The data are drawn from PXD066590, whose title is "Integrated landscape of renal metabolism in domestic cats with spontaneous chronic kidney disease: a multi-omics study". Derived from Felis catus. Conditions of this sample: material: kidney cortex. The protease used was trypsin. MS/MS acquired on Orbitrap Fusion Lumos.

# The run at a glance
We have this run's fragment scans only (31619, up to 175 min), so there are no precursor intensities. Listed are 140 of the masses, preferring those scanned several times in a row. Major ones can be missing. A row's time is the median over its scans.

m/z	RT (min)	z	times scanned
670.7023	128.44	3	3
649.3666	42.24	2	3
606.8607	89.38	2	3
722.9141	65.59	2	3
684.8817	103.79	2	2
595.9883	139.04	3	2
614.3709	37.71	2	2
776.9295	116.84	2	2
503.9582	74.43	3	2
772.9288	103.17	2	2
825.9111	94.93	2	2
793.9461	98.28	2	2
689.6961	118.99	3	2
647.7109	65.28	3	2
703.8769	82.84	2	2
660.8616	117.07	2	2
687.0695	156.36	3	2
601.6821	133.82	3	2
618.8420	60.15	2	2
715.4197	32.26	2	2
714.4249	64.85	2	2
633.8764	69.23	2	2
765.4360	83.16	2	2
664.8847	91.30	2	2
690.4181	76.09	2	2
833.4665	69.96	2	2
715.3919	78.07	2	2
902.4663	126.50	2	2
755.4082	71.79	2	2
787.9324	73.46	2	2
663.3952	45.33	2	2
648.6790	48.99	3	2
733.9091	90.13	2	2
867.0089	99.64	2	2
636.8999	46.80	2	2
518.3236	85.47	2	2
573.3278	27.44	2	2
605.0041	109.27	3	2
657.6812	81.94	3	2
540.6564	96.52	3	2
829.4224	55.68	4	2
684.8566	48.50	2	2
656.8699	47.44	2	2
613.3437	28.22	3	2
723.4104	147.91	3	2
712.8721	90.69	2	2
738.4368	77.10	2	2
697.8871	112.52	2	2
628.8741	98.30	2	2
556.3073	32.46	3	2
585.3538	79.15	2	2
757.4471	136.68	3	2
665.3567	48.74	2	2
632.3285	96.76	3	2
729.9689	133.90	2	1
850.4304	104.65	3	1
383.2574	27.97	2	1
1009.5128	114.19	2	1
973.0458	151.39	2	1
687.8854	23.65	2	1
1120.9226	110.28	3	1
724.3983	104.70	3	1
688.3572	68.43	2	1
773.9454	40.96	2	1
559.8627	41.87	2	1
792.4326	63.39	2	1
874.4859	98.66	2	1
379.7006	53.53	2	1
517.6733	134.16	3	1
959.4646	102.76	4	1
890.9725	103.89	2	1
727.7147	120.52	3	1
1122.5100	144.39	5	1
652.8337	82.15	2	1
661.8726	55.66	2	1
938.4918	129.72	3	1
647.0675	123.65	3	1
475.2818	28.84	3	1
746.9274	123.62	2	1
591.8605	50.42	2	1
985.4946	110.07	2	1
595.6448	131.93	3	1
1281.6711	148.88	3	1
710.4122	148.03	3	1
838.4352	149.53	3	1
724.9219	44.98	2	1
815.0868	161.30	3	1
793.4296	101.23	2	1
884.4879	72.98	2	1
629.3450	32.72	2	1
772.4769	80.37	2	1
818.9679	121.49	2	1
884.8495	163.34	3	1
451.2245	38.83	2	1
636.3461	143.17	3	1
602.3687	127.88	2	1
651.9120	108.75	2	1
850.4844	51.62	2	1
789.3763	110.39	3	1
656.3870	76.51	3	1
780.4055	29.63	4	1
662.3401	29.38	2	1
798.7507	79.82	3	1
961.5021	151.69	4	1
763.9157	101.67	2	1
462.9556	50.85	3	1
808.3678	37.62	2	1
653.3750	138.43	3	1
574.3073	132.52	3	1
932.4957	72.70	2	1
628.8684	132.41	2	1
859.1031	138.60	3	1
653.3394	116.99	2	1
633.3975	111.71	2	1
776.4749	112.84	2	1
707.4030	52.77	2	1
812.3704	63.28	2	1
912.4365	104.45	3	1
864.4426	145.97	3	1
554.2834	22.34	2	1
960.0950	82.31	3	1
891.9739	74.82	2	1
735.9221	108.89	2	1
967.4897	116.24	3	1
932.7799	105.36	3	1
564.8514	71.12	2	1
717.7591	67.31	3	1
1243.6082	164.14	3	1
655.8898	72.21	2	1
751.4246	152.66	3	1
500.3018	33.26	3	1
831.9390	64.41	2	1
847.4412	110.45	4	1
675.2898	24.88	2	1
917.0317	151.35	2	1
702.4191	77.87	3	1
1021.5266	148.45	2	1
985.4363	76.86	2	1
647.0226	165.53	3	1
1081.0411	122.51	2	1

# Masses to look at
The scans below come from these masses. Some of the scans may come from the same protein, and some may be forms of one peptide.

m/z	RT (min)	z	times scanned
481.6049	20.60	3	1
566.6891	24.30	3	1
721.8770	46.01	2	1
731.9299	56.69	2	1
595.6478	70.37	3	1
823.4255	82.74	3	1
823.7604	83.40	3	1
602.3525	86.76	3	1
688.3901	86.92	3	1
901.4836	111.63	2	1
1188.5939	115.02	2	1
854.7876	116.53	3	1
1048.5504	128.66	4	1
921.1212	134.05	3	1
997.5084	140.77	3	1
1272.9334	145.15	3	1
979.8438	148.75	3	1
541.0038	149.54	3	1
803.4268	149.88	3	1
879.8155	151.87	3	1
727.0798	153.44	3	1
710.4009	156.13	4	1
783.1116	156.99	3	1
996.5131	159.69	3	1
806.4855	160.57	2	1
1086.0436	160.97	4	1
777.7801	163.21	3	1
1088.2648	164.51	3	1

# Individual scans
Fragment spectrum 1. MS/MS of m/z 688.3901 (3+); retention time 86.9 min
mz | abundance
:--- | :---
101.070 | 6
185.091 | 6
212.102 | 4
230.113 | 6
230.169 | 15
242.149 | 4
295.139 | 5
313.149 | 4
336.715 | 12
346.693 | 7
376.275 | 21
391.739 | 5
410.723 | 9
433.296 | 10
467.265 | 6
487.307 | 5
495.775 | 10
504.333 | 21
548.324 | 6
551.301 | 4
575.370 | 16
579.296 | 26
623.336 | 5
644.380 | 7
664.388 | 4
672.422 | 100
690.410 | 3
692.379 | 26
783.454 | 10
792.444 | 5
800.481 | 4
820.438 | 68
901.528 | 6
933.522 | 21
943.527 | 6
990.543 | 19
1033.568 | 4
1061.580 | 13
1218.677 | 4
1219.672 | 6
Likeliest peptide: (tmt)-EGYLQIGATTQPAQK(tmt)
Est. probability: 99%
Alternative assignments: -
From: Carboxylic ester hydrolase (CES-K1, Q766D7)
Fragment assignments: 101.070 (immonium Q), 212.102 (internal TQ-H2O), 230.113 (internal TQ), 230.169 (cleaved tag), 242.149 (internal LQ), 336.715 (y4^2), 376.275 (y1), 487.307 (y2-NH3), 504.333 (y2), 551.301 (a3), 575.370 (y3), 579.296 (b3), 664.388 (a4), 672.422 (y4), 692.379 (b4), 783.454 (y5-NH3), 792.444 (a5), 800.481 (y5), 820.438 (b5), 901.528 (y6), 933.522 (b6), 990.543 (b7), 1061.580 (b8)

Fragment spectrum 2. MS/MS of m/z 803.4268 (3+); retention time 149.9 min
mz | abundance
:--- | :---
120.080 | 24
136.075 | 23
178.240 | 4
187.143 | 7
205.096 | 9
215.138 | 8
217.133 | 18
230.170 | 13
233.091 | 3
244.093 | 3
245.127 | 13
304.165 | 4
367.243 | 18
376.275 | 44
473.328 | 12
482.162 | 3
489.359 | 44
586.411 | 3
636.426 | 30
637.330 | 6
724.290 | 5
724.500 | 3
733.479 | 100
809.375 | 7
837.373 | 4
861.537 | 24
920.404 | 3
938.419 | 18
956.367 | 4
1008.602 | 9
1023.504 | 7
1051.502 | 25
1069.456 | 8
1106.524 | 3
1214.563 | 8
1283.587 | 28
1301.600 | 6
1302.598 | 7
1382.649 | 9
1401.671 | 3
Likeliest peptide: TLIGDHGDELYSVFGAPFLK(tmt)
Est. probability: 99%
Alternative assignments: -
From: Carboxylic ester hydrolase (CES-K1, Q766D7)
Fragment assignments: 120.080 (immonium F), 136.075 (immonium Y), 187.143 (a2), 205.096 (internal FG), 215.138 (b2), 217.133 (internal PF-CO), 230.170 (cleaved tag), 245.127 (internal PF), 304.165 (internal VFG), 367.243 (y4^2), 376.275 (y1), 489.359 (y2), 636.426 (y3), 637.330 (b6), 733.479 (y4), 809.375 (b8), 861.537 (y6), 920.404 (b9-H2O), 938.419 (b9), 1008.602 (y7), 1023.504 (a10), 1051.502 (b10), 1214.563 (b11), 1283.587 (b12-H2O), 1301.600 (b12), 1302.598 (b12 M+1), 1382.649 (b13-H2O)

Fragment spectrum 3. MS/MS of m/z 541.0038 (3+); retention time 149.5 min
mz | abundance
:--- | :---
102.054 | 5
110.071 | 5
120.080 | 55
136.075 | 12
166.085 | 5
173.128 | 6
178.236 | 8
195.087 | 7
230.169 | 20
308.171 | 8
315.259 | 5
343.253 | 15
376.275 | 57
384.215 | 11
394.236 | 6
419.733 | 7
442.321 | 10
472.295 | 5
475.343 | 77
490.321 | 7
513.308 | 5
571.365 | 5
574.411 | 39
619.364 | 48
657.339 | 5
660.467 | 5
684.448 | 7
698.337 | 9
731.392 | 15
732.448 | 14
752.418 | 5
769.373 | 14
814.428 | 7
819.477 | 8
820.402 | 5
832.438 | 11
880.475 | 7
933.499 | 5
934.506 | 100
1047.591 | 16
Likeliest peptide: (tmt)-LFEISDIVVK(tmt)
Est. probability: 99%
Alternative assignments: -
From: Phenylalanine--tRNA ligase beta subunit (FARSB, A0ABI7ZBD6)
Fragment assignments: 102.054 (immonium E), 120.080 (immonium F), 230.169 (cleaved tag), 315.259 (a1), 343.253 (b1), 376.275 (y1), 475.343 (y2), 490.321 (b2), 574.411 (y3), 619.364 (b3), 732.448 (b4), 819.477 (b5), 934.506 (b6), 1047.591 (b7)

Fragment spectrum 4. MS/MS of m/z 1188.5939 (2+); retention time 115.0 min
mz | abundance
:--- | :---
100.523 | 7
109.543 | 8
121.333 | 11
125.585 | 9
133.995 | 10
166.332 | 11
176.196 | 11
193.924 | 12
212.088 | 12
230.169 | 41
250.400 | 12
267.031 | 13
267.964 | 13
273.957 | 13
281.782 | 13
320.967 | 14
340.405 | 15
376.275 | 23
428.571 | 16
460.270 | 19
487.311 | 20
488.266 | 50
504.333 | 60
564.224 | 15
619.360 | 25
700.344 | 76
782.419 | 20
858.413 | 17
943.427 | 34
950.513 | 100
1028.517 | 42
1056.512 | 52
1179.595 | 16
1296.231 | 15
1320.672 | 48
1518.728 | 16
Likeliest peptide: (tmt)-SGNPN(deam)GEGLPSWPAYDQK(tmt)
Est. probability: 98%
Alternative assignments: -
From: Carboxylic ester hydrolase (CES-K1, Q766D7)
Fragment assignments: 230.169 (cleaved tag), 376.275 (y1), 460.270 (a3), 487.311 (y2-NH3), 488.266 (b3), 504.333 (y2), 619.360 (y3), 700.344 (b5), 782.419 (y4), 943.427 (b8), 950.513 (y6), 1028.517 (a9), 1056.512 (b9), 1179.595 (p-H2O^2), 1320.672 (y9)

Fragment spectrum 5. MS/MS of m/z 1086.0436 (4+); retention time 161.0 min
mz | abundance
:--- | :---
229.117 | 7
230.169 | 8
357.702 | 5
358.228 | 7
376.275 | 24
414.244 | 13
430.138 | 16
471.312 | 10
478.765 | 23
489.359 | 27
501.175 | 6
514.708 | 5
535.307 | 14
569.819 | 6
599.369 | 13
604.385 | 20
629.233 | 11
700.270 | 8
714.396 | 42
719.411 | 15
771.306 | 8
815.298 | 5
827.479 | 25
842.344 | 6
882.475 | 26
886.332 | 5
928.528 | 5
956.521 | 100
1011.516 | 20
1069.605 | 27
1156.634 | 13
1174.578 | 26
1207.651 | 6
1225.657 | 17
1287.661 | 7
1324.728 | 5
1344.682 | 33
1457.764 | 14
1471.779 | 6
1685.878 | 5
Likeliest peptide: not identified
Part of the spectrum fits: (tmt)-QIQDLEISSVEVDPC(cam)GDAQAAAEGAVLGLYEYDDLK(tmt)/4 at m/z 1085.79, with 376.275 (y1), 471.312 (b2), 489.359 (y2), 599.369 (b3), 604.385 (y3), 714.396 (b4), 719.411 (y4), 827.479 (b5), 882.475 (y5), 956.521 (b6), 1011.516 (y6), 1069.605 (b7), 1156.634 (b8), 1174.578 (y7), 1287.661 (y8), 1344.682 (y9), 1457.764 (y10), 1471.779 (b11), 1685.878 (b13)

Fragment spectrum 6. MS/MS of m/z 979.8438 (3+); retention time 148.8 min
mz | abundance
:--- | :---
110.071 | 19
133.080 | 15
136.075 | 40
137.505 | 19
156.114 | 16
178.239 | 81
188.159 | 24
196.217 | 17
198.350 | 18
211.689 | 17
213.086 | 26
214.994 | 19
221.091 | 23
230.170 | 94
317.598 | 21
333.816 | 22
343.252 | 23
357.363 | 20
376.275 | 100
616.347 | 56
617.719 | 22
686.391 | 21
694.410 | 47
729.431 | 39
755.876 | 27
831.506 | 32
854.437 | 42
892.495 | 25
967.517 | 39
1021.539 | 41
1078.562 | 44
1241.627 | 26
Likeliest peptide: (tmt)-TGLDIYEGYGQTETVLIC(cam)GNFK(tmt) via the M+1 peak
Est. probability: 90%
Alternative assignments: -
From: medium-chain acyl-CoA ligase (ACSM3, A0ABI7Z0V5)
Fragment assignments: 136.075 (immonium Y), 221.091 (internal GY), 230.170 (cleaved tag), 376.275 (y1), 616.347 (b4), 694.410 (y4), 729.431 (b5), 854.437 (y5), 892.495 (b6), 967.517 (y6), 1021.539 (b7), 1078.562 (b8), 1241.627 (b9)

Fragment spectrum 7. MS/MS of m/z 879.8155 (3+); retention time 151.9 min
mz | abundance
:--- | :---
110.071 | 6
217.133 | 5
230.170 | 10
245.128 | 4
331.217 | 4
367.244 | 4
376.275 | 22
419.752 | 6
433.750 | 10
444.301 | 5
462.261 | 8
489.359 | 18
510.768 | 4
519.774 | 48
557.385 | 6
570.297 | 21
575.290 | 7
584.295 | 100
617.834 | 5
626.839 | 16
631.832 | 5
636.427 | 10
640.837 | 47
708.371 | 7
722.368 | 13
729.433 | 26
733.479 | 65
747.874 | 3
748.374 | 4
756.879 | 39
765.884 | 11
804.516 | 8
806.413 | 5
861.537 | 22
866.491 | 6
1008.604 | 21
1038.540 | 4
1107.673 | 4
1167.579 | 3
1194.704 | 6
Against scan 2, the neutral mass is about 229.17 Da heavier. Shared peaks include scan 2's y1, y2, y3, y4, y4^2, y6 and y7. Moved by the same mass: scan 2's b2 to 444.301, b6 to 866.491, b8 to 1038.540, b9 to 1167.579.
Likeliest peptide: (tmt)-TLIGDHGDELYSVFGAPFLK(tmt)
Est. probability: 99%
Alternative assignments: -
From: Carboxylic ester hydrolase (CES-K1, Q766D7)
Fragment assignments: 110.071 (immonium H), 217.133 (internal PF-CO), 230.170 (cleaved tag), 245.128 (internal PF), 331.217 (b1), 367.244 (y4^2), 376.275 (y1), 433.750 (b6^2), 444.301 (b2), 462.261 (b7^2), 489.359 (y2), 510.768 (b8-H2O^2), 519.774 (b8^2), 557.385 (b3), 575.290 (b9-H2O^2), 584.295 (b9^2), 631.832 (b10-H2O^2), 636.427 (y3), 640.837 (b10^2), 722.368 (b11^2), 729.433 (b5), 733.479 (y4), 756.879 (b12-H2O^2), 765.884 (b12^2), 804.516 (y5), 806.413 (b13-H2O^2), 861.537 (y6), 866.491 (b6), 1008.604 (y7), 1038.540 (b8), 1107.673 (y8), 1167.579 (b9), 1194.704 (y9)

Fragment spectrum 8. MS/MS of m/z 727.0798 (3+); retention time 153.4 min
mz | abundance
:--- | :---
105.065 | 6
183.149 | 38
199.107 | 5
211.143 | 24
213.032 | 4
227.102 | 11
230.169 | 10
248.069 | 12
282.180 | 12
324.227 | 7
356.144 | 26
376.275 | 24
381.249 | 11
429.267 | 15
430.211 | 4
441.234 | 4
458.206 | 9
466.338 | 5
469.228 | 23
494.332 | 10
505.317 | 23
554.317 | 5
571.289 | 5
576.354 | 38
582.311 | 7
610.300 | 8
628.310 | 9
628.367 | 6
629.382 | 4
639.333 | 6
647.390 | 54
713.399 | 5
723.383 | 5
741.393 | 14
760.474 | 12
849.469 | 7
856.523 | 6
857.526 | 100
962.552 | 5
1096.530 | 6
Likeliest peptide: SC(cam)PIIGIPEELIPLAAEK(tmt)
Est. probability: 99%
Alternative assignments: -
From: Carboxylic ester hydrolase (CES-K1, Q766D7)
Fragment assignments: 183.149 (internal PI-CO), 199.107 (internal PE-CO), 211.143 (internal PI), 227.102 (internal PE), 230.169 (cleaved tag), 248.069 (b2), 282.180 (internal PLA), 324.227 (internal PII), 356.144 (internal PEE), 376.275 (y1), 381.249 (internal PIIG), 429.267 (y6^2), 430.211 (a4), 458.206 (b4), 469.228 (internal IPEE), 494.332 (internal PIIGI), 505.317 (y2), 571.289 (b5), 576.354 (y3), 582.311 (internal PEELI), 610.300 (b6-H2O), 628.310 (b6), 629.382 (y4-H2O), 647.390 (y4), 713.399 (a7), 723.383 (b7-H2O), 741.393 (b7), 760.474 (y5), 857.526 (y6), 1096.530 (b10)

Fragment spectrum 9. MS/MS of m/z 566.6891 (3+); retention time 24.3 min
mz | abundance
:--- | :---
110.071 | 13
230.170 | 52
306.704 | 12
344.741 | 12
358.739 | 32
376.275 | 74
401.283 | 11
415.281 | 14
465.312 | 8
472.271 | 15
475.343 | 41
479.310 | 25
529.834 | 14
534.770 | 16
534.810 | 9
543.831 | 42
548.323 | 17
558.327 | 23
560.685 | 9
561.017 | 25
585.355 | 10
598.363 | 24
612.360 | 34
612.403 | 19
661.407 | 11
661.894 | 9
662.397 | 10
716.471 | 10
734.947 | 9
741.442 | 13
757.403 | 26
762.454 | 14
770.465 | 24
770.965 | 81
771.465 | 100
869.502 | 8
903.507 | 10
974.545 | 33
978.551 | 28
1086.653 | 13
Likeliest peptide: (tmt)-K(tmt)EIQEHVK(tmt)
Est. probability: 99%
Alternative assignments: -
From: medium-chain acyl-CoA ligase (ACSM3, A0ABI7Z0V5)
Fragment assignments: 110.071 (immonium H), 230.170 (cleaved tag), 306.704 (y3^2), 358.739 (b2^2), 376.275 (y1), 415.281 (b3^2), 475.343 (y2), 479.310 (b4^2), 543.831 (b5^2), 560.685 (p-H2O^3), 561.017 (p-NH3^3), 612.360 (b6^2), 612.403 (y3), 661.894 (b7^2), 662.397 (b7^2 M+1), 716.471 (b2), 741.442 (y4), 869.502 (y5), 1086.653 (b5)

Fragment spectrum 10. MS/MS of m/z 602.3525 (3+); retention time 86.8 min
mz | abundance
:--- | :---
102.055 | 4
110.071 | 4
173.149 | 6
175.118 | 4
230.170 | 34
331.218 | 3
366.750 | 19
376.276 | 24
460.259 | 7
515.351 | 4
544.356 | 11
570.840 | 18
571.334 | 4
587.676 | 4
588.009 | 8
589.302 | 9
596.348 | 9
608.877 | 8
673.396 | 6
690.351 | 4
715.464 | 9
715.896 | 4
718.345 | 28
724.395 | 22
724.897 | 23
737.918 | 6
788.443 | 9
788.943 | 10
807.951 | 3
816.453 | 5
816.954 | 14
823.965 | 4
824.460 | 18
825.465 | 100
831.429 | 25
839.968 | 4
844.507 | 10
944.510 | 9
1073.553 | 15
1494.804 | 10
Likeliest peptide: (tmt)-TEEELLEISRK(tmt)
Est. probability: 99%
Alternative assignments: -
From: Carboxylic ester hydrolase (CES-K1, Q766D7)
Fragment assignments: 102.055 (immonium E), 230.170 (cleaved tag), 331.218 (b1), 366.750 (y4^2), 376.276 (y1), 460.259 (b2), 515.351 (y2-NH3), 544.356 (y7^2), 589.302 (b3), 596.348 (p-H2O^3), 608.877 (y8^2), 673.396 (y9^2), 690.351 (a4), 715.464 (y4-NH3), 718.345 (b4), 737.918 (y10^2), 831.429 (b5), 844.507 (y5-NH3), 944.510 (b6), 1073.553 (b7)

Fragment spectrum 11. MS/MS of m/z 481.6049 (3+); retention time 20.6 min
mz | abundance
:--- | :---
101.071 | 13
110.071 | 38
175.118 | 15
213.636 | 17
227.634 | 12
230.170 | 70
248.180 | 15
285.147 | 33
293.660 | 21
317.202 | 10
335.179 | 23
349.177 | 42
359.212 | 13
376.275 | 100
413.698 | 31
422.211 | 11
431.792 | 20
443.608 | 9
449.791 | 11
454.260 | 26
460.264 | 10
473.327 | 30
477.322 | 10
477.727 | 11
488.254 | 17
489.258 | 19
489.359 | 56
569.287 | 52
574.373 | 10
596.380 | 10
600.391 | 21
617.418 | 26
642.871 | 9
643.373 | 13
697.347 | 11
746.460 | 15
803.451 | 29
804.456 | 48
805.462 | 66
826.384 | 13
Likeliest peptide: (tmt)-SHDQEQLK(tmt)
Est. probability: 99%
Alternative assignments: -
From: medium-chain acyl-CoA ligase (ACSM3, A0ABI7Z0V5)
Fragment assignments: 101.071 (immonium Q), 110.071 (immonium H), 227.634 (b2^2), 230.170 (cleaved tag), 285.147 (b3^2), 317.202 (b1), 349.177 (b4^2), 376.275 (y1), 413.698 (b5^2), 454.260 (b2), 477.727 (b6^2), 489.359 (y2), 569.287 (b3), 600.391 (y3-NH3), 617.418 (y3), 697.347 (b4), 746.460 (y4), 826.384 (b5)

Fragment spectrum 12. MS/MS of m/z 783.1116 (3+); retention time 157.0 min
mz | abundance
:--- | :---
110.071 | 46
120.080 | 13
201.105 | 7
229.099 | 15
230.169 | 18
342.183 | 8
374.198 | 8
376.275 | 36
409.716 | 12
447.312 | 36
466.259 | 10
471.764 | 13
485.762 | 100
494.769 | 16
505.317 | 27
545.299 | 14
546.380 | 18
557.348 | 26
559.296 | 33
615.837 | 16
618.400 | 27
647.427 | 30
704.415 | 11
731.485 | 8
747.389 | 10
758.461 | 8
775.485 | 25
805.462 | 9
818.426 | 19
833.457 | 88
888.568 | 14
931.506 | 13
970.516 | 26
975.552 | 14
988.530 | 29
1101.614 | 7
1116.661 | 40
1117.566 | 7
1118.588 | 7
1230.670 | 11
Likeliest peptide: (tmt)-EM(ox)LQALGLASIDELIEK(tmt)
Est. probability: 99%
Alternative assignments: -
From: Glycine cleavage system P protein (GLDC, A0ABI7X759)
Fragment assignments: 230.169 (cleaved tag), 376.275 (y1), 505.317 (y2), 618.400 (y3), 731.485 (y4), 747.389 (b4), 818.426 (b5), 931.506 (b6), 970.516 (b7-H2O), 975.552 (y6), 988.530 (b7), 1101.614 (b8)
Probable co-eluting peptide: (tmt)-VLDFEHFLPMLQTVAK(tmt)/3 at m/z 782.78, with 447.312 (y2), 546.380 (y3), 557.348 (b3), 647.427 (y4), 704.415 (b4), 775.485 (y5), 833.457 (b5), 888.568 (y6), 1116.661 (y8), 1230.670 (b8)

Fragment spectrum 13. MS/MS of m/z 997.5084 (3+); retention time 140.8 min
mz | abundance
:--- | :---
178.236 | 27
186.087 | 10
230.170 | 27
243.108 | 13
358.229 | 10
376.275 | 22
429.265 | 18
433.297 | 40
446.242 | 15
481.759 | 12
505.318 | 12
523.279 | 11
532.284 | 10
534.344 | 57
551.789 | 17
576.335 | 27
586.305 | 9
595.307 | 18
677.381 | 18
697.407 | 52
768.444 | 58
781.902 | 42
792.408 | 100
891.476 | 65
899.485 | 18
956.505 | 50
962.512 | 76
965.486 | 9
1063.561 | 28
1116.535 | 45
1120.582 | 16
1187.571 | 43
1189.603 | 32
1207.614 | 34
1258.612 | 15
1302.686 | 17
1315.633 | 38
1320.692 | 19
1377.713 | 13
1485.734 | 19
Likeliest peptide: (tmt)-QAFTDVATGSLGQGLGAAC(cam)GMAYTGK(tmt)
Est. probability: 99%
Alternative assignments: -
From: Transketolase (TKT, A0ABI7YVR3)
Fragment assignments: 186.087 (internal GQ), 230.170 (cleaved tag), 243.108 (internal GQG), 358.229 (b1), 376.275 (y1), 429.265 (b2), 433.297 (y2), 534.344 (y3), 576.335 (b3), 677.381 (b4), 697.407 (y4), 768.444 (y5), 792.408 (b5), 891.476 (b6), 899.485 (y6), 956.505 (y7), 962.512 (b7), 1063.561 (b8), 1116.535 (y8), 1120.582 (b9), 1187.571 (y9), 1189.603 (b10-H2O), 1207.614 (b10), 1258.612 (y10), 1302.686 (b11-H2O), 1315.633 (y11), 1320.692 (b11), 1377.713 (b12), 1485.734 (y13)

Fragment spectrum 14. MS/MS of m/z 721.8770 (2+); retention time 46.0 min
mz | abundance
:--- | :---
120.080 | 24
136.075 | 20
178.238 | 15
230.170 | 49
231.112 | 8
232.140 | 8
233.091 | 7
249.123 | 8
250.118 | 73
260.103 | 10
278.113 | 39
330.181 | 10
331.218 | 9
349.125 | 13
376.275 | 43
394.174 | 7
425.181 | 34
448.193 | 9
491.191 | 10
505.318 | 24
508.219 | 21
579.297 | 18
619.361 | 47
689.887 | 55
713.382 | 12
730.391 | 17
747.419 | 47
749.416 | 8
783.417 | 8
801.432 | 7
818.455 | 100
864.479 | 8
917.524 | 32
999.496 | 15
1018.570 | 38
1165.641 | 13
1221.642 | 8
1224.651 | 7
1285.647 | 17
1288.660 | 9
Likeliest peptide: NYFTVAQNEK(tmt)
Est. probability: 99%
Alternative assignments: -
From: Sulfotransferase (SULT1B1, M3W895)
Fragment assignments: 120.080 (immonium F), 136.075 (immonium Y), 230.170 (cleaved tag), 231.112 (internal FT-H2O), 249.123 (internal FT), 250.118 (a2), 260.103 (b2-H2O), 278.113 (b2), 376.275 (y1), 425.181 (b3), 505.318 (y2), 508.219 (b4-H2O), 619.361 (y3), 730.391 (y4-NH3), 747.419 (y4), 801.432 (y5-NH3), 818.455 (y5), 917.524 (y6), 1018.570 (y7), 1165.641 (y8)

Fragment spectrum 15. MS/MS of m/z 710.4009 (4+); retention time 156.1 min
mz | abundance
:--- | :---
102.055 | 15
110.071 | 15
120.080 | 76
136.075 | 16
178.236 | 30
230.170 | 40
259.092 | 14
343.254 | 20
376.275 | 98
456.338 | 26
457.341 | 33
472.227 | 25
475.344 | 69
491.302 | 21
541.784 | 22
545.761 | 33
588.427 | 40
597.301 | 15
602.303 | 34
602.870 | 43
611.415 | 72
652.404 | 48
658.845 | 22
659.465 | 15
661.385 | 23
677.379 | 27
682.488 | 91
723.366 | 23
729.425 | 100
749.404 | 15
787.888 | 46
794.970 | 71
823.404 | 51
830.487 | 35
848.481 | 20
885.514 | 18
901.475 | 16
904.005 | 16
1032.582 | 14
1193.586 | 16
Likeliest peptide: (tmt)-K(tmt)DLFLEVLGDAM(ox)FGVPSVTVAR
Est. probability: 90%
Alternative assignments: -
From: Carboxylic ester hydrolase (CES-K1, Q766D7)
Fragment assignments: 102.055 (immonium E), 120.080 (immonium F), 230.170 (cleaved tag), 602.870 (b6^2), 652.404 (b7^2), 729.425 (y7), 794.970 (b10^2), 830.487 (b11^2), 885.514 (y9), 904.005 (b12^2), 1032.582 (y10)

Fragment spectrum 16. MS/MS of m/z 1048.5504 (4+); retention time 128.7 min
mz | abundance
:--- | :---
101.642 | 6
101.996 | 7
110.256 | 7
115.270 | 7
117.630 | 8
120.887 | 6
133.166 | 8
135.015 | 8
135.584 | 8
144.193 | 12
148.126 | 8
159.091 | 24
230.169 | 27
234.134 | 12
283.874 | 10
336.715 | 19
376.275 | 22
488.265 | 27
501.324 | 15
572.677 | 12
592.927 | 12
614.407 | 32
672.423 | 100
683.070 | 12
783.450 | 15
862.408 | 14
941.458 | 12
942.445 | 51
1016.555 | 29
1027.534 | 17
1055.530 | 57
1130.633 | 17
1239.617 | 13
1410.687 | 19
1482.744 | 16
Likeliest peptide: (tmt)-SGNPNGEGLPSWPAYDQK(tmt)EGYLQIGATTQPAQK(tmt) via the M+1 peak
Est. probability: 60%
Alternative assignments: none of these 40%
From: Carboxylic ester hydrolase (CES-K1, Q766D7), if the peptide is right
Fragment assignments: 159.091 (immonium W), 230.169 (cleaved tag), 336.715 (y4^2), 376.275 (y1), 488.265 (b3), 672.423 (y4), 783.450 (y5-NH3), 942.445 (b8), 1027.534 (a9), 1055.530 (b9), 1130.633 (y9), 1239.617 (b11)

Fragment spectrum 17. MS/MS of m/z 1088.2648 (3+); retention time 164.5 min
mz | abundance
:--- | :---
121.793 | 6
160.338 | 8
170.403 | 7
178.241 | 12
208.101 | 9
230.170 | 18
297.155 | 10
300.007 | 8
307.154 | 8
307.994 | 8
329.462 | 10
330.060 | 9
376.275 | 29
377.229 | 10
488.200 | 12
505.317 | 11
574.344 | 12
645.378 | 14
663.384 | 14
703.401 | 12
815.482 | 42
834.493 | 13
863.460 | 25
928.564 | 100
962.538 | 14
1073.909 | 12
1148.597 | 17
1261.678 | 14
Likeliest peptide: (tmt)-GSSLAGLLPAQTSLEYALLDAVTQEEK(tmt)
Est. probability: 90%
Alternative assignments: -
From: Thioredoxin domain-containing protein (NHLRC2, A0ABI7W2P1)
Fragment assignments: 230.170 (cleaved tag), 297.155 (internal PAQ), 376.275 (y1), 488.200 (internal TQEE), 505.317 (y2), 574.344 (b4), 645.378 (b5), 815.482 (b7), 863.460 (y5), 928.564 (b8), 962.538 (y6), 1148.597 (y8), 1261.678 (y9)

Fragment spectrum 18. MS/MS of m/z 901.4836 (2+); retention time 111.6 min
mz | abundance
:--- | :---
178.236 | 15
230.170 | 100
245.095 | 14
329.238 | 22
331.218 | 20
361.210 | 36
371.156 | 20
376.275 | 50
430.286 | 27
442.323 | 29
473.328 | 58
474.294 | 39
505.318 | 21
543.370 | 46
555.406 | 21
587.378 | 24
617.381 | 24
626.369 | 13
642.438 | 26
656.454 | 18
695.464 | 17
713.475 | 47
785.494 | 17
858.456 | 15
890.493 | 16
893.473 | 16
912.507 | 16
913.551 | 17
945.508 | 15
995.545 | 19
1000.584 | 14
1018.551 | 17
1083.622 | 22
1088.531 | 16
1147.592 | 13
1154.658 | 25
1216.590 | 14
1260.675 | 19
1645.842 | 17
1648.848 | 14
Likeliest peptide: (tmt)-MLIQNDMTSYK(tmt)
Est. probability: 99%
Alternative assignments: -
From: medium-chain acyl-CoA ligase (ACSM3, A0ABI7Z0V5)
Fragment assignments: 230.170 (cleaved tag), 361.210 (b1), 376.275 (y1), 474.294 (b2), 587.378 (b3), 626.369 (y3), 858.456 (y5)
Probable co-eluting peptide: (tmt)-TVIIEQSWGSPK(tmt)/2 at m/z 902.02, with 430.286 (b2), 473.328 (y2), 543.370 (b3), 617.381 (y4), 656.454 (b4), 785.494 (b5), 890.493 (y6), 913.551 (b6), 1000.584 (b7), 1018.551 (y7), 1147.592 (y8), 1260.675 (y9)

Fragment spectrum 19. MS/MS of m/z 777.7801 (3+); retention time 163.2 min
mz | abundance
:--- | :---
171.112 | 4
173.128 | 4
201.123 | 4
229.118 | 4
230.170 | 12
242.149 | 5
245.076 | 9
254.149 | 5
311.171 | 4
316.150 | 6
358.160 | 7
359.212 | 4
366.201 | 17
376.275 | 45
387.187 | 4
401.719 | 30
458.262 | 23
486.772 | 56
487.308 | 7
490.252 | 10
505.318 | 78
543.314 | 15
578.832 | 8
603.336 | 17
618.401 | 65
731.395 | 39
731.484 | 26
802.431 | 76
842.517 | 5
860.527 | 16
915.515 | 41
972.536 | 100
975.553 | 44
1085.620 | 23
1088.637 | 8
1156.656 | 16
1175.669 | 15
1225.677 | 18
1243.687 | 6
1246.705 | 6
Relative to scan 12, this peptide measures about 15.99 Da lighter. Recurring here: scan 12's y1, y2, y3, y4 and y6. Moved by the same mass: that scan's b4 to 731.395, b5 to 802.431, b6 to 915.515, b7 to 972.536, b8 to 1085.620.
Likeliest peptide: (tmt)-EMLQALGLASIDELIEK(tmt)
Est. probability: 99%
Alternative assignments: -
From: Glycine cleavage system P protein (GLDC, A0ABI7X759)
Fragment assignments: 171.112 (internal LG), 173.128 (internal SI-CO), 201.123 (internal SI), 229.118 (internal ID), 230.170 (cleaved tag), 242.149 (internal LQ), 245.076 (internal DE), 316.150 (internal SID), 358.160 (internal IDE), 359.212 (b1), 376.275 (y1), 387.187 (internal ASID), 487.308 (y2-H2O), 490.252 (b2), 505.318 (y2), 603.336 (b3), 618.401 (y3), 731.395 (b4), 731.484 (y4), 802.431 (b5), 842.517 (y5-H2O), 860.527 (y5), 915.515 (b6), 972.536 (b7), 975.553 (y6), 1085.620 (b8), 1088.637 (y7), 1156.656 (b9), 1175.669 (y8), 1225.677 (b10-H2O), 1243.687 (b10), 1246.705 (y9)

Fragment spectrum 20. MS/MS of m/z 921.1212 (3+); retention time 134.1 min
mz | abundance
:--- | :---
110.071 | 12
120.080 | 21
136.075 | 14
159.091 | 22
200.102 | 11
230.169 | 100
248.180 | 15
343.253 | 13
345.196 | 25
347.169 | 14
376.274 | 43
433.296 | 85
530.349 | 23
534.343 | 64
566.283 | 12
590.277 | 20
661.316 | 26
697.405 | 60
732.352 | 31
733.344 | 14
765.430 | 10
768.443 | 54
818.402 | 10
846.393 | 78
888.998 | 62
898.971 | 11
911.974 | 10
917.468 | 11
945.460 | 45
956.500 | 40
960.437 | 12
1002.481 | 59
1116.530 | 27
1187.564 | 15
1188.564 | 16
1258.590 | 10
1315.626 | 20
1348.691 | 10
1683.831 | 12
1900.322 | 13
Relative to scan 13, the neutral mass is about 229.16 Da lighter. The peaks in common include scan 13's y3, y4, y5, y7, y8, y9, y10 and y11. Moved by the same mass: that scan's b2 to 200.102, b3 to 347.169, b7 to 733.344.
Likeliest peptide: QAFTDVATGSLGQGLGAAC(cam)GMAYTGK(tmt)
Est. probability: 99%
Alternative assignments: -
From: Transketolase (TKT, A0ABI7YVR3)
Fragment assignments: 120.080 (immonium F), 136.075 (immonium Y), 200.102 (b2), 230.169 (cleaved tag), 347.169 (b3), 376.274 (y1), 433.296 (y2), 534.343 (y3), 697.405 (y4), 733.344 (b7), 768.443 (y5), 956.500 (y7), 960.437 (b10-H2O), 1116.530 (y8), 1187.564 (y9), 1188.564 (y9 M+1), 1258.590 (y10), 1315.626 (y11)

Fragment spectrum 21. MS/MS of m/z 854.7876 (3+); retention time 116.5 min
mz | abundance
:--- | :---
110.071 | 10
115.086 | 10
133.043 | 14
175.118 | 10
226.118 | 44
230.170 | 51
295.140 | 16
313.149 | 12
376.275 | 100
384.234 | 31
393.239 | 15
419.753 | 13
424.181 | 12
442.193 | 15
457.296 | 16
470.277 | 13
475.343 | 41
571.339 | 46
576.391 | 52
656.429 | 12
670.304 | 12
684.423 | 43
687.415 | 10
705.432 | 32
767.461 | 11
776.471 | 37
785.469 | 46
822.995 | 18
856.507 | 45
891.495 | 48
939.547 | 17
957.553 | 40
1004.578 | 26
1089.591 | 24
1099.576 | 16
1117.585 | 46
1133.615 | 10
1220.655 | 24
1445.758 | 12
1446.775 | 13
Likeliest peptide: (tmt)-GGINLTATC(cam)PQSELDAETVK(tmt)
Est. probability: 99%
Alternative assignments: -
From: Developmentally regulated GTP binding protein 1 (DRG1, A0ABI8AM41)
Fragment assignments: 133.043 (immonium C(cam)), 226.118 (internal PQ), 230.170 (cleaved tag), 295.140 (internal PQS-H2O), 313.149 (internal PQS), 376.275 (y1), 442.193 (internal PQSE), 457.296 (b3), 475.343 (y2), 571.339 (b4), 576.391 (y3), 656.429 (a5), 670.304 (internal PQSELD), 684.423 (b5), 705.432 (y4), 767.461 (b6-H2O), 776.471 (y5), 785.469 (b6), 856.507 (b7), 891.495 (y6), 939.547 (b8-H2O), 957.553 (b8), 1004.578 (y7), 1089.591 (a9), 1099.576 (b9-H2O), 1117.585 (b9), 1133.615 (y8), 1220.655 (y9), 1445.758 (y11)

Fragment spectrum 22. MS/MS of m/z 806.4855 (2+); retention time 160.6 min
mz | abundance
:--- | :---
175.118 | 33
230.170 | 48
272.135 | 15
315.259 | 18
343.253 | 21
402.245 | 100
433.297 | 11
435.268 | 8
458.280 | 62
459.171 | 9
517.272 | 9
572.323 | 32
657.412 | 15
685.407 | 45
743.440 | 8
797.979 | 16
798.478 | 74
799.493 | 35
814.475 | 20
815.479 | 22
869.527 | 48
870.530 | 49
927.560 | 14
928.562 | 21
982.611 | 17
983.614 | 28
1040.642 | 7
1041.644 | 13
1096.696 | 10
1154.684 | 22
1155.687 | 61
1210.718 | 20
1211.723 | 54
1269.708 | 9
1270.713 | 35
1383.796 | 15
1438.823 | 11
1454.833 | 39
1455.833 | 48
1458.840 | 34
Likeliest peptide: (tmt)-LDNLIAILDINR
Est. probability: 99%
Alternative assignments: -
From: Transketolase (TKT, A0ABI7YVR3)
Fragment assignments: 175.118 (y1), 230.170 (cleaved tag), 272.135 (y2-NH3), 315.259 (a1), 343.253 (b1), 402.245 (y3), 458.280 (b2), 517.272 (y4), 572.323 (b3), 657.412 (a4), 685.407 (b4), 743.440 (y6), 814.475 (y7), 869.527 (b6), 870.530 (b6 M+1), 927.560 (y8), 982.611 (b7), 1040.642 (y9), 1154.684 (y10), 1210.718 (b9), 1269.708 (y11)

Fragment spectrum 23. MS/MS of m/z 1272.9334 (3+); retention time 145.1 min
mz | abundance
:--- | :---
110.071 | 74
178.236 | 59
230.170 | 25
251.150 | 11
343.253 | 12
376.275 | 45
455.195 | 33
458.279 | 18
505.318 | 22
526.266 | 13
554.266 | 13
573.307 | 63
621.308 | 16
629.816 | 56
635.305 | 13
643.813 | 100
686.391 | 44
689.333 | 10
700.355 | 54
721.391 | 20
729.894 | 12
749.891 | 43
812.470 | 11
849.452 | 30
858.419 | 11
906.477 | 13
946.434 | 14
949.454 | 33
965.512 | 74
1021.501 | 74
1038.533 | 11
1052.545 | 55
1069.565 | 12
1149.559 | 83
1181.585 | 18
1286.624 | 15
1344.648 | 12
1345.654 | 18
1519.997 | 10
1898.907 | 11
Likeliest peptide: (tmt)-IDDIYGDQHLVC(cam)TC(cam)PPMEVYESPFSEEK(tmt)
Est. probability: 99%
Alternative assignments: -
From: Glycine cleavage system P protein (GLDC, A0ABI7X759)
Fragment assignments: 110.071 (immonium H), 230.170 (cleaved tag), 251.150 (internal HL), 343.253 (b1), 376.275 (y1), 455.195 (internal PPME), 458.279 (b2), 505.318 (y2), 554.266 (internal PPMEV), 573.307 (b3), 635.305 (b9-NH3^2), 643.813 (b9^2), 686.391 (b4), 700.355 (b10^2), 721.391 (y4), 749.891 (b11^2), 849.452 (b5), 906.477 (b6), 949.454 (y14^2), 965.512 (y6), 1021.501 (b7), 1052.545 (y7), 1149.559 (b8), 1181.585 (y8), 1286.624 (b9), 1344.648 (y9), 1345.654 (y9 M+1)

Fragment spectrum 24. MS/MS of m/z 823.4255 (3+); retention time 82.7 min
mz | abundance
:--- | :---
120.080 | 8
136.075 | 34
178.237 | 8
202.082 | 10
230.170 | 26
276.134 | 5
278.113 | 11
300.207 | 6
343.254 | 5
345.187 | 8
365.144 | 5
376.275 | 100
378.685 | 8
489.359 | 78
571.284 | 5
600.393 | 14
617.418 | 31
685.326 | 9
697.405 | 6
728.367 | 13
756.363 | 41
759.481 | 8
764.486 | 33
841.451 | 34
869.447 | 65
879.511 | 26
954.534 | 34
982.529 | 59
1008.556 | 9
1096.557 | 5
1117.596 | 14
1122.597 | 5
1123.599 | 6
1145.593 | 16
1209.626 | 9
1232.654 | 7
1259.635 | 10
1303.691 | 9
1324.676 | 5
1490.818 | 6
Likeliest peptide: TSRPENAIIYNSNEDFQIK(tmt)
Est. probability: 99%
Alternative assignments: -
From: Transketolase (TKT, A0ABI7YVR3)
Fragment assignments: 120.080 (immonium F), 136.075 (immonium Y), 202.082 (internal NS), 230.170 (cleaved tag), 276.134 (internal FQ), 278.113 (internal YN), 345.187 (b3), 365.144 (internal YNS), 376.275 (y1), 378.685 (b7^2), 489.359 (y2), 571.284 (b5), 600.393 (y3-NH3), 617.418 (y3), 685.326 (b6), 728.367 (a7), 756.363 (b7), 764.486 (y4), 841.451 (a8), 869.447 (b8), 879.511 (y5), 954.534 (a9), 982.529 (b9), 1008.556 (y6), 1117.596 (a10), 1122.597 (y7), 1123.599 (y7 M+1), 1145.593 (b10), 1209.626 (y8), 1259.635 (b11)

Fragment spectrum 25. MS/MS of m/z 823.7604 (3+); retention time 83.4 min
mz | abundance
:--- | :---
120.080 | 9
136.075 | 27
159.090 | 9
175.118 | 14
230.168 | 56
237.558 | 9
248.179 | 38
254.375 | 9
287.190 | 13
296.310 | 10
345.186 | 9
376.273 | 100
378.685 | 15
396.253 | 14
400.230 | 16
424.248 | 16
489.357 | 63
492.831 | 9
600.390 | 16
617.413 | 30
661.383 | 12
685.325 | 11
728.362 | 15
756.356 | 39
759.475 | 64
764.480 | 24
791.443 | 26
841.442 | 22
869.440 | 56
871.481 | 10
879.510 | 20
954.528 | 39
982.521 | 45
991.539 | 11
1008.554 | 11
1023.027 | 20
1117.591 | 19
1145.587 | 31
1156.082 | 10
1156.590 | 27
Likeliest peptide: unidentified

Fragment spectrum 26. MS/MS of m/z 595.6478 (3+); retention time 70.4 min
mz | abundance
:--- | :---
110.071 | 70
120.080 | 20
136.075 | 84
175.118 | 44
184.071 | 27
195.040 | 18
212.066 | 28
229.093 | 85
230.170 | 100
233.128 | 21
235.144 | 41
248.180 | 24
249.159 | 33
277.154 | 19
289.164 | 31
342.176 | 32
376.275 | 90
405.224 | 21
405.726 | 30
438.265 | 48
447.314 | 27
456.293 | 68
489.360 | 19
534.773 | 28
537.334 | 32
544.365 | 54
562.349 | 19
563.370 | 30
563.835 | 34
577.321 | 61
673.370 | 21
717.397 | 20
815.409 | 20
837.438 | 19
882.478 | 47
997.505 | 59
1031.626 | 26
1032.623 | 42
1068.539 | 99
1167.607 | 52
Likeliest peptide: NNIIYVADTENHLIR
Est. probability: 99%
Alternative assignments: -
From: Thioredoxin domain-containing protein (NHLRC2, A0ABI7W2P1)
Fragment assignments: 110.071 (immonium H), 136.075 (immonium Y), 175.118 (y1), 212.066 (b2-NH3), 229.093 (b2), 342.176 (b3), 534.773 (y9^2), 717.397 (b6), 882.478 (y7), 997.505 (y8), 1068.539 (y9), 1167.607 (y10)

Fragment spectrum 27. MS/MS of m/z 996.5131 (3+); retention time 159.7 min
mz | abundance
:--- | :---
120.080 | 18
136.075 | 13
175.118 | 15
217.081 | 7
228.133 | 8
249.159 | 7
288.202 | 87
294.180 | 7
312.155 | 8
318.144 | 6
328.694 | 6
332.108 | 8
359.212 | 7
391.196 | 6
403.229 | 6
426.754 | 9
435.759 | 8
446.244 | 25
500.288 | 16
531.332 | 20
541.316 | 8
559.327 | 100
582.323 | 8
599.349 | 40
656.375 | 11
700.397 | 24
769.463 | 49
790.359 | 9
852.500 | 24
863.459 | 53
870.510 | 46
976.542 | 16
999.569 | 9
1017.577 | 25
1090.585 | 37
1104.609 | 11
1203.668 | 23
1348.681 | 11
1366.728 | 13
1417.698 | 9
Likeliest peptide: (tmt)-ESIPLTFSEDC(cam)LYLNIYTPVDLR
Est. probability: 99%
Alternative assignments: -
From: Carboxylic ester hydrolase (CES-K1, Q766D7)
Fragment assignments: 120.080 (immonium F), 136.075 (immonium Y), 175.118 (y1), 217.081 (internal SE), 228.133 (internal LN), 288.202 (y2), 312.155 (internal PVD), 332.108 (internal SED), 359.212 (b1), 391.196 (internal YLN), 403.229 (y3), 446.244 (b2), 531.332 (a3), 541.316 (b3-H2O), 559.327 (b3), 582.323 (y5-NH3), 599.349 (y5), 656.375 (b4), 700.397 (y6), 769.463 (b5), 852.500 (b6-H2O), 863.459 (y7), 870.510 (b6), 976.542 (y8), 999.569 (b7-H2O), 1017.577 (b7), 1090.585 (y9), 1104.609 (b8), 1203.668 (y10), 1348.681 (b10), 1366.728 (y11)

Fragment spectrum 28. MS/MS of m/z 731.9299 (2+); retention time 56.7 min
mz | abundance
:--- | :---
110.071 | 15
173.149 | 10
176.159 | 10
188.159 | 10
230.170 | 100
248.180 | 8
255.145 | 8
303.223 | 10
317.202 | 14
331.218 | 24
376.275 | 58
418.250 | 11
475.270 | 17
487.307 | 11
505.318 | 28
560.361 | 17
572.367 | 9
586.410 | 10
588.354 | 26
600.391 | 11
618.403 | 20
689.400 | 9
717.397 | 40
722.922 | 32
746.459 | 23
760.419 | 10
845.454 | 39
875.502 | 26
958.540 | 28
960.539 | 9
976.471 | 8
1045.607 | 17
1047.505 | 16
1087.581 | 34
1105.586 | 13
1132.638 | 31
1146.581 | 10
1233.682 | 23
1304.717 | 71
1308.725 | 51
Likeliest peptide: (tmt)-TSGIEQLEK(tmt)
Est. probability: 99%
Alternative assignments: -
From: Sulfotransferase (SULT1B1, M3W895)
Fragment assignments: 230.170 (cleaved tag), 303.223 (a1), 331.218 (b1), 376.275 (y1), 418.250 (b2), 475.270 (b3), 487.307 (y2-H2O), 505.318 (y2), 560.361 (a4), 588.354 (b4), 600.391 (y3-H2O), 618.403 (y3), 689.400 (a5), 717.397 (b5), 722.922 (p-H2O^2), 746.459 (y4), 845.454 (b6), 875.502 (y5), 958.540 (b7), 1045.607 (y7), 1087.581 (b8), 1132.638 (y8)

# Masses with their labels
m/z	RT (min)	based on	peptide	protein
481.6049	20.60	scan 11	(tmt)-SHDQEQLK(tmt)	ACSM3
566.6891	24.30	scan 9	(tmt)-K(tmt)EIQEHVK(tmt)	ACSM3
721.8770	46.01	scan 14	NYFTVAQNEK(tmt)	SULT1B1
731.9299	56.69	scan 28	(tmt)-TSGIEQLEK(tmt)	SULT1B1
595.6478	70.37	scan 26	NNIIYVADTENHLIR	NHLRC2
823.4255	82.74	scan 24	TSRPENAIIYNSNEDFQIK(tmt)	TKT
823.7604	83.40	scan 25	no label	-
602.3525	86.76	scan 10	(tmt)-TEEELLEISRK(tmt)	CES-K1
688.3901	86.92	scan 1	(tmt)-EGYLQIGATTQPAQK(tmt)	CES-K1
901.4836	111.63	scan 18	(tmt)-MLIQNDMTSYK(tmt)	ACSM3
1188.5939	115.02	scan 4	(tmt)-SGNPN(deam)GEGLPSWPAYDQK(tmt)	CES-K1
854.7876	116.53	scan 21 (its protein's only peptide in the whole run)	(tmt)-GGINLTATC(cam)PQSELDAETVK(tmt)	DRG1 (rests on one peptide)
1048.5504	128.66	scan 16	(tmt)-SGNPNGEGLPSWPAYDQK(tmt)EGYLQIGATTQPAQK(tmt) via the M+1 peak (uncertain)	CES-K1, if the peptide is right
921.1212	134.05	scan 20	QAFTDVATGSLGQGLGAAC(cam)GMAYTGK(tmt)	TKT
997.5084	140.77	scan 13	(tmt)-QAFTDVATGSLGQGLGAAC(cam)GMAYTGK(tmt)	TKT
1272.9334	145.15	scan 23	(tmt)-IDDIYGDQHLVC(cam)TC(cam)PPMEVYESPFSEEK(tmt)	GLDC
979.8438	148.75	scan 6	(tmt)-TGLDIYEGYGQTETVLIC(cam)GNFK(tmt) via the M+1 peak	ACSM3
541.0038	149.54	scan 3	(tmt)-LFEISDIVVK(tmt)	FARSB
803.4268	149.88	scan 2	TLIGDHGDELYSVFGAPFLK(tmt)	CES-K1
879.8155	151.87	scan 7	(tmt)-TLIGDHGDELYSVFGAPFLK(tmt)	CES-K1
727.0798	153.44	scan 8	SC(cam)PIIGIPEELIPLAAEK(tmt)	CES-K1
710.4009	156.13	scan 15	(tmt)-K(tmt)DLFLEVLGDAM(ox)FGVPSVTVAR	CES-K1
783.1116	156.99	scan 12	(tmt)-EM(ox)LQALGLASIDELIEK(tmt)	GLDC
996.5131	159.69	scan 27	(tmt)-ESIPLTFSEDC(cam)LYLNIYTPVDLR	CES-K1
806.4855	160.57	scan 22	(tmt)-LDNLIAILDINR	TKT
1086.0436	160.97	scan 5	no label	-
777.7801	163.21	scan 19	(tmt)-EMLQALGLASIDELIEK(tmt)	GLDC
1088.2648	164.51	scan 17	(tmt)-GSSLAGLLPAQTSLEYALLDAVTQEEK(tmt)	NHLRC2

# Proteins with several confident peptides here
- Scans 1, 2, 4, 7, 8, 10, 15 and 27: 7 peptides of Carboxylic ester hydrolase (CES-K1, Q766D7). These scans cover residues 107-129, 290-300, 384-401, 413-434, 462-481 and 505-537 of its 566 residues. Scan 16 may belong here too.
- Scans 6, 9, 11 and 18: 4 peptides of medium-chain acyl-CoA ligase (ACSM3, A0ABI7Z0V5). These scans cover residues 332-342, 368-389 and 532-547 of its 586 residues.
- Scans 12, 19 and 23: 2 peptides of Glycine cleavage system P protein (GLDC, A0ABI7X759). These scans cover residues 76-92 and 988-1015 of its 1019 residues.
- Scans 13, 20, 22 and 24: 3 peptides of Transketolase (TKT, A0ABI7YVR3). These scans cover residues 115-140, 238-249 and 535-553 of its 686 residues.
- Scans 14 and 28: 2 peptides of Sulfotransferase (SULT1B1, M3W895). These scans cover residues 91-99 and 267-276 of its 296 residues.
- Scans 17 and 26: 2 peptides of Thioredoxin domain-containing protein (NHLRC2, A0ABI7W2P1). These scans cover residues 8-34 and 288-302 of its 792 residues.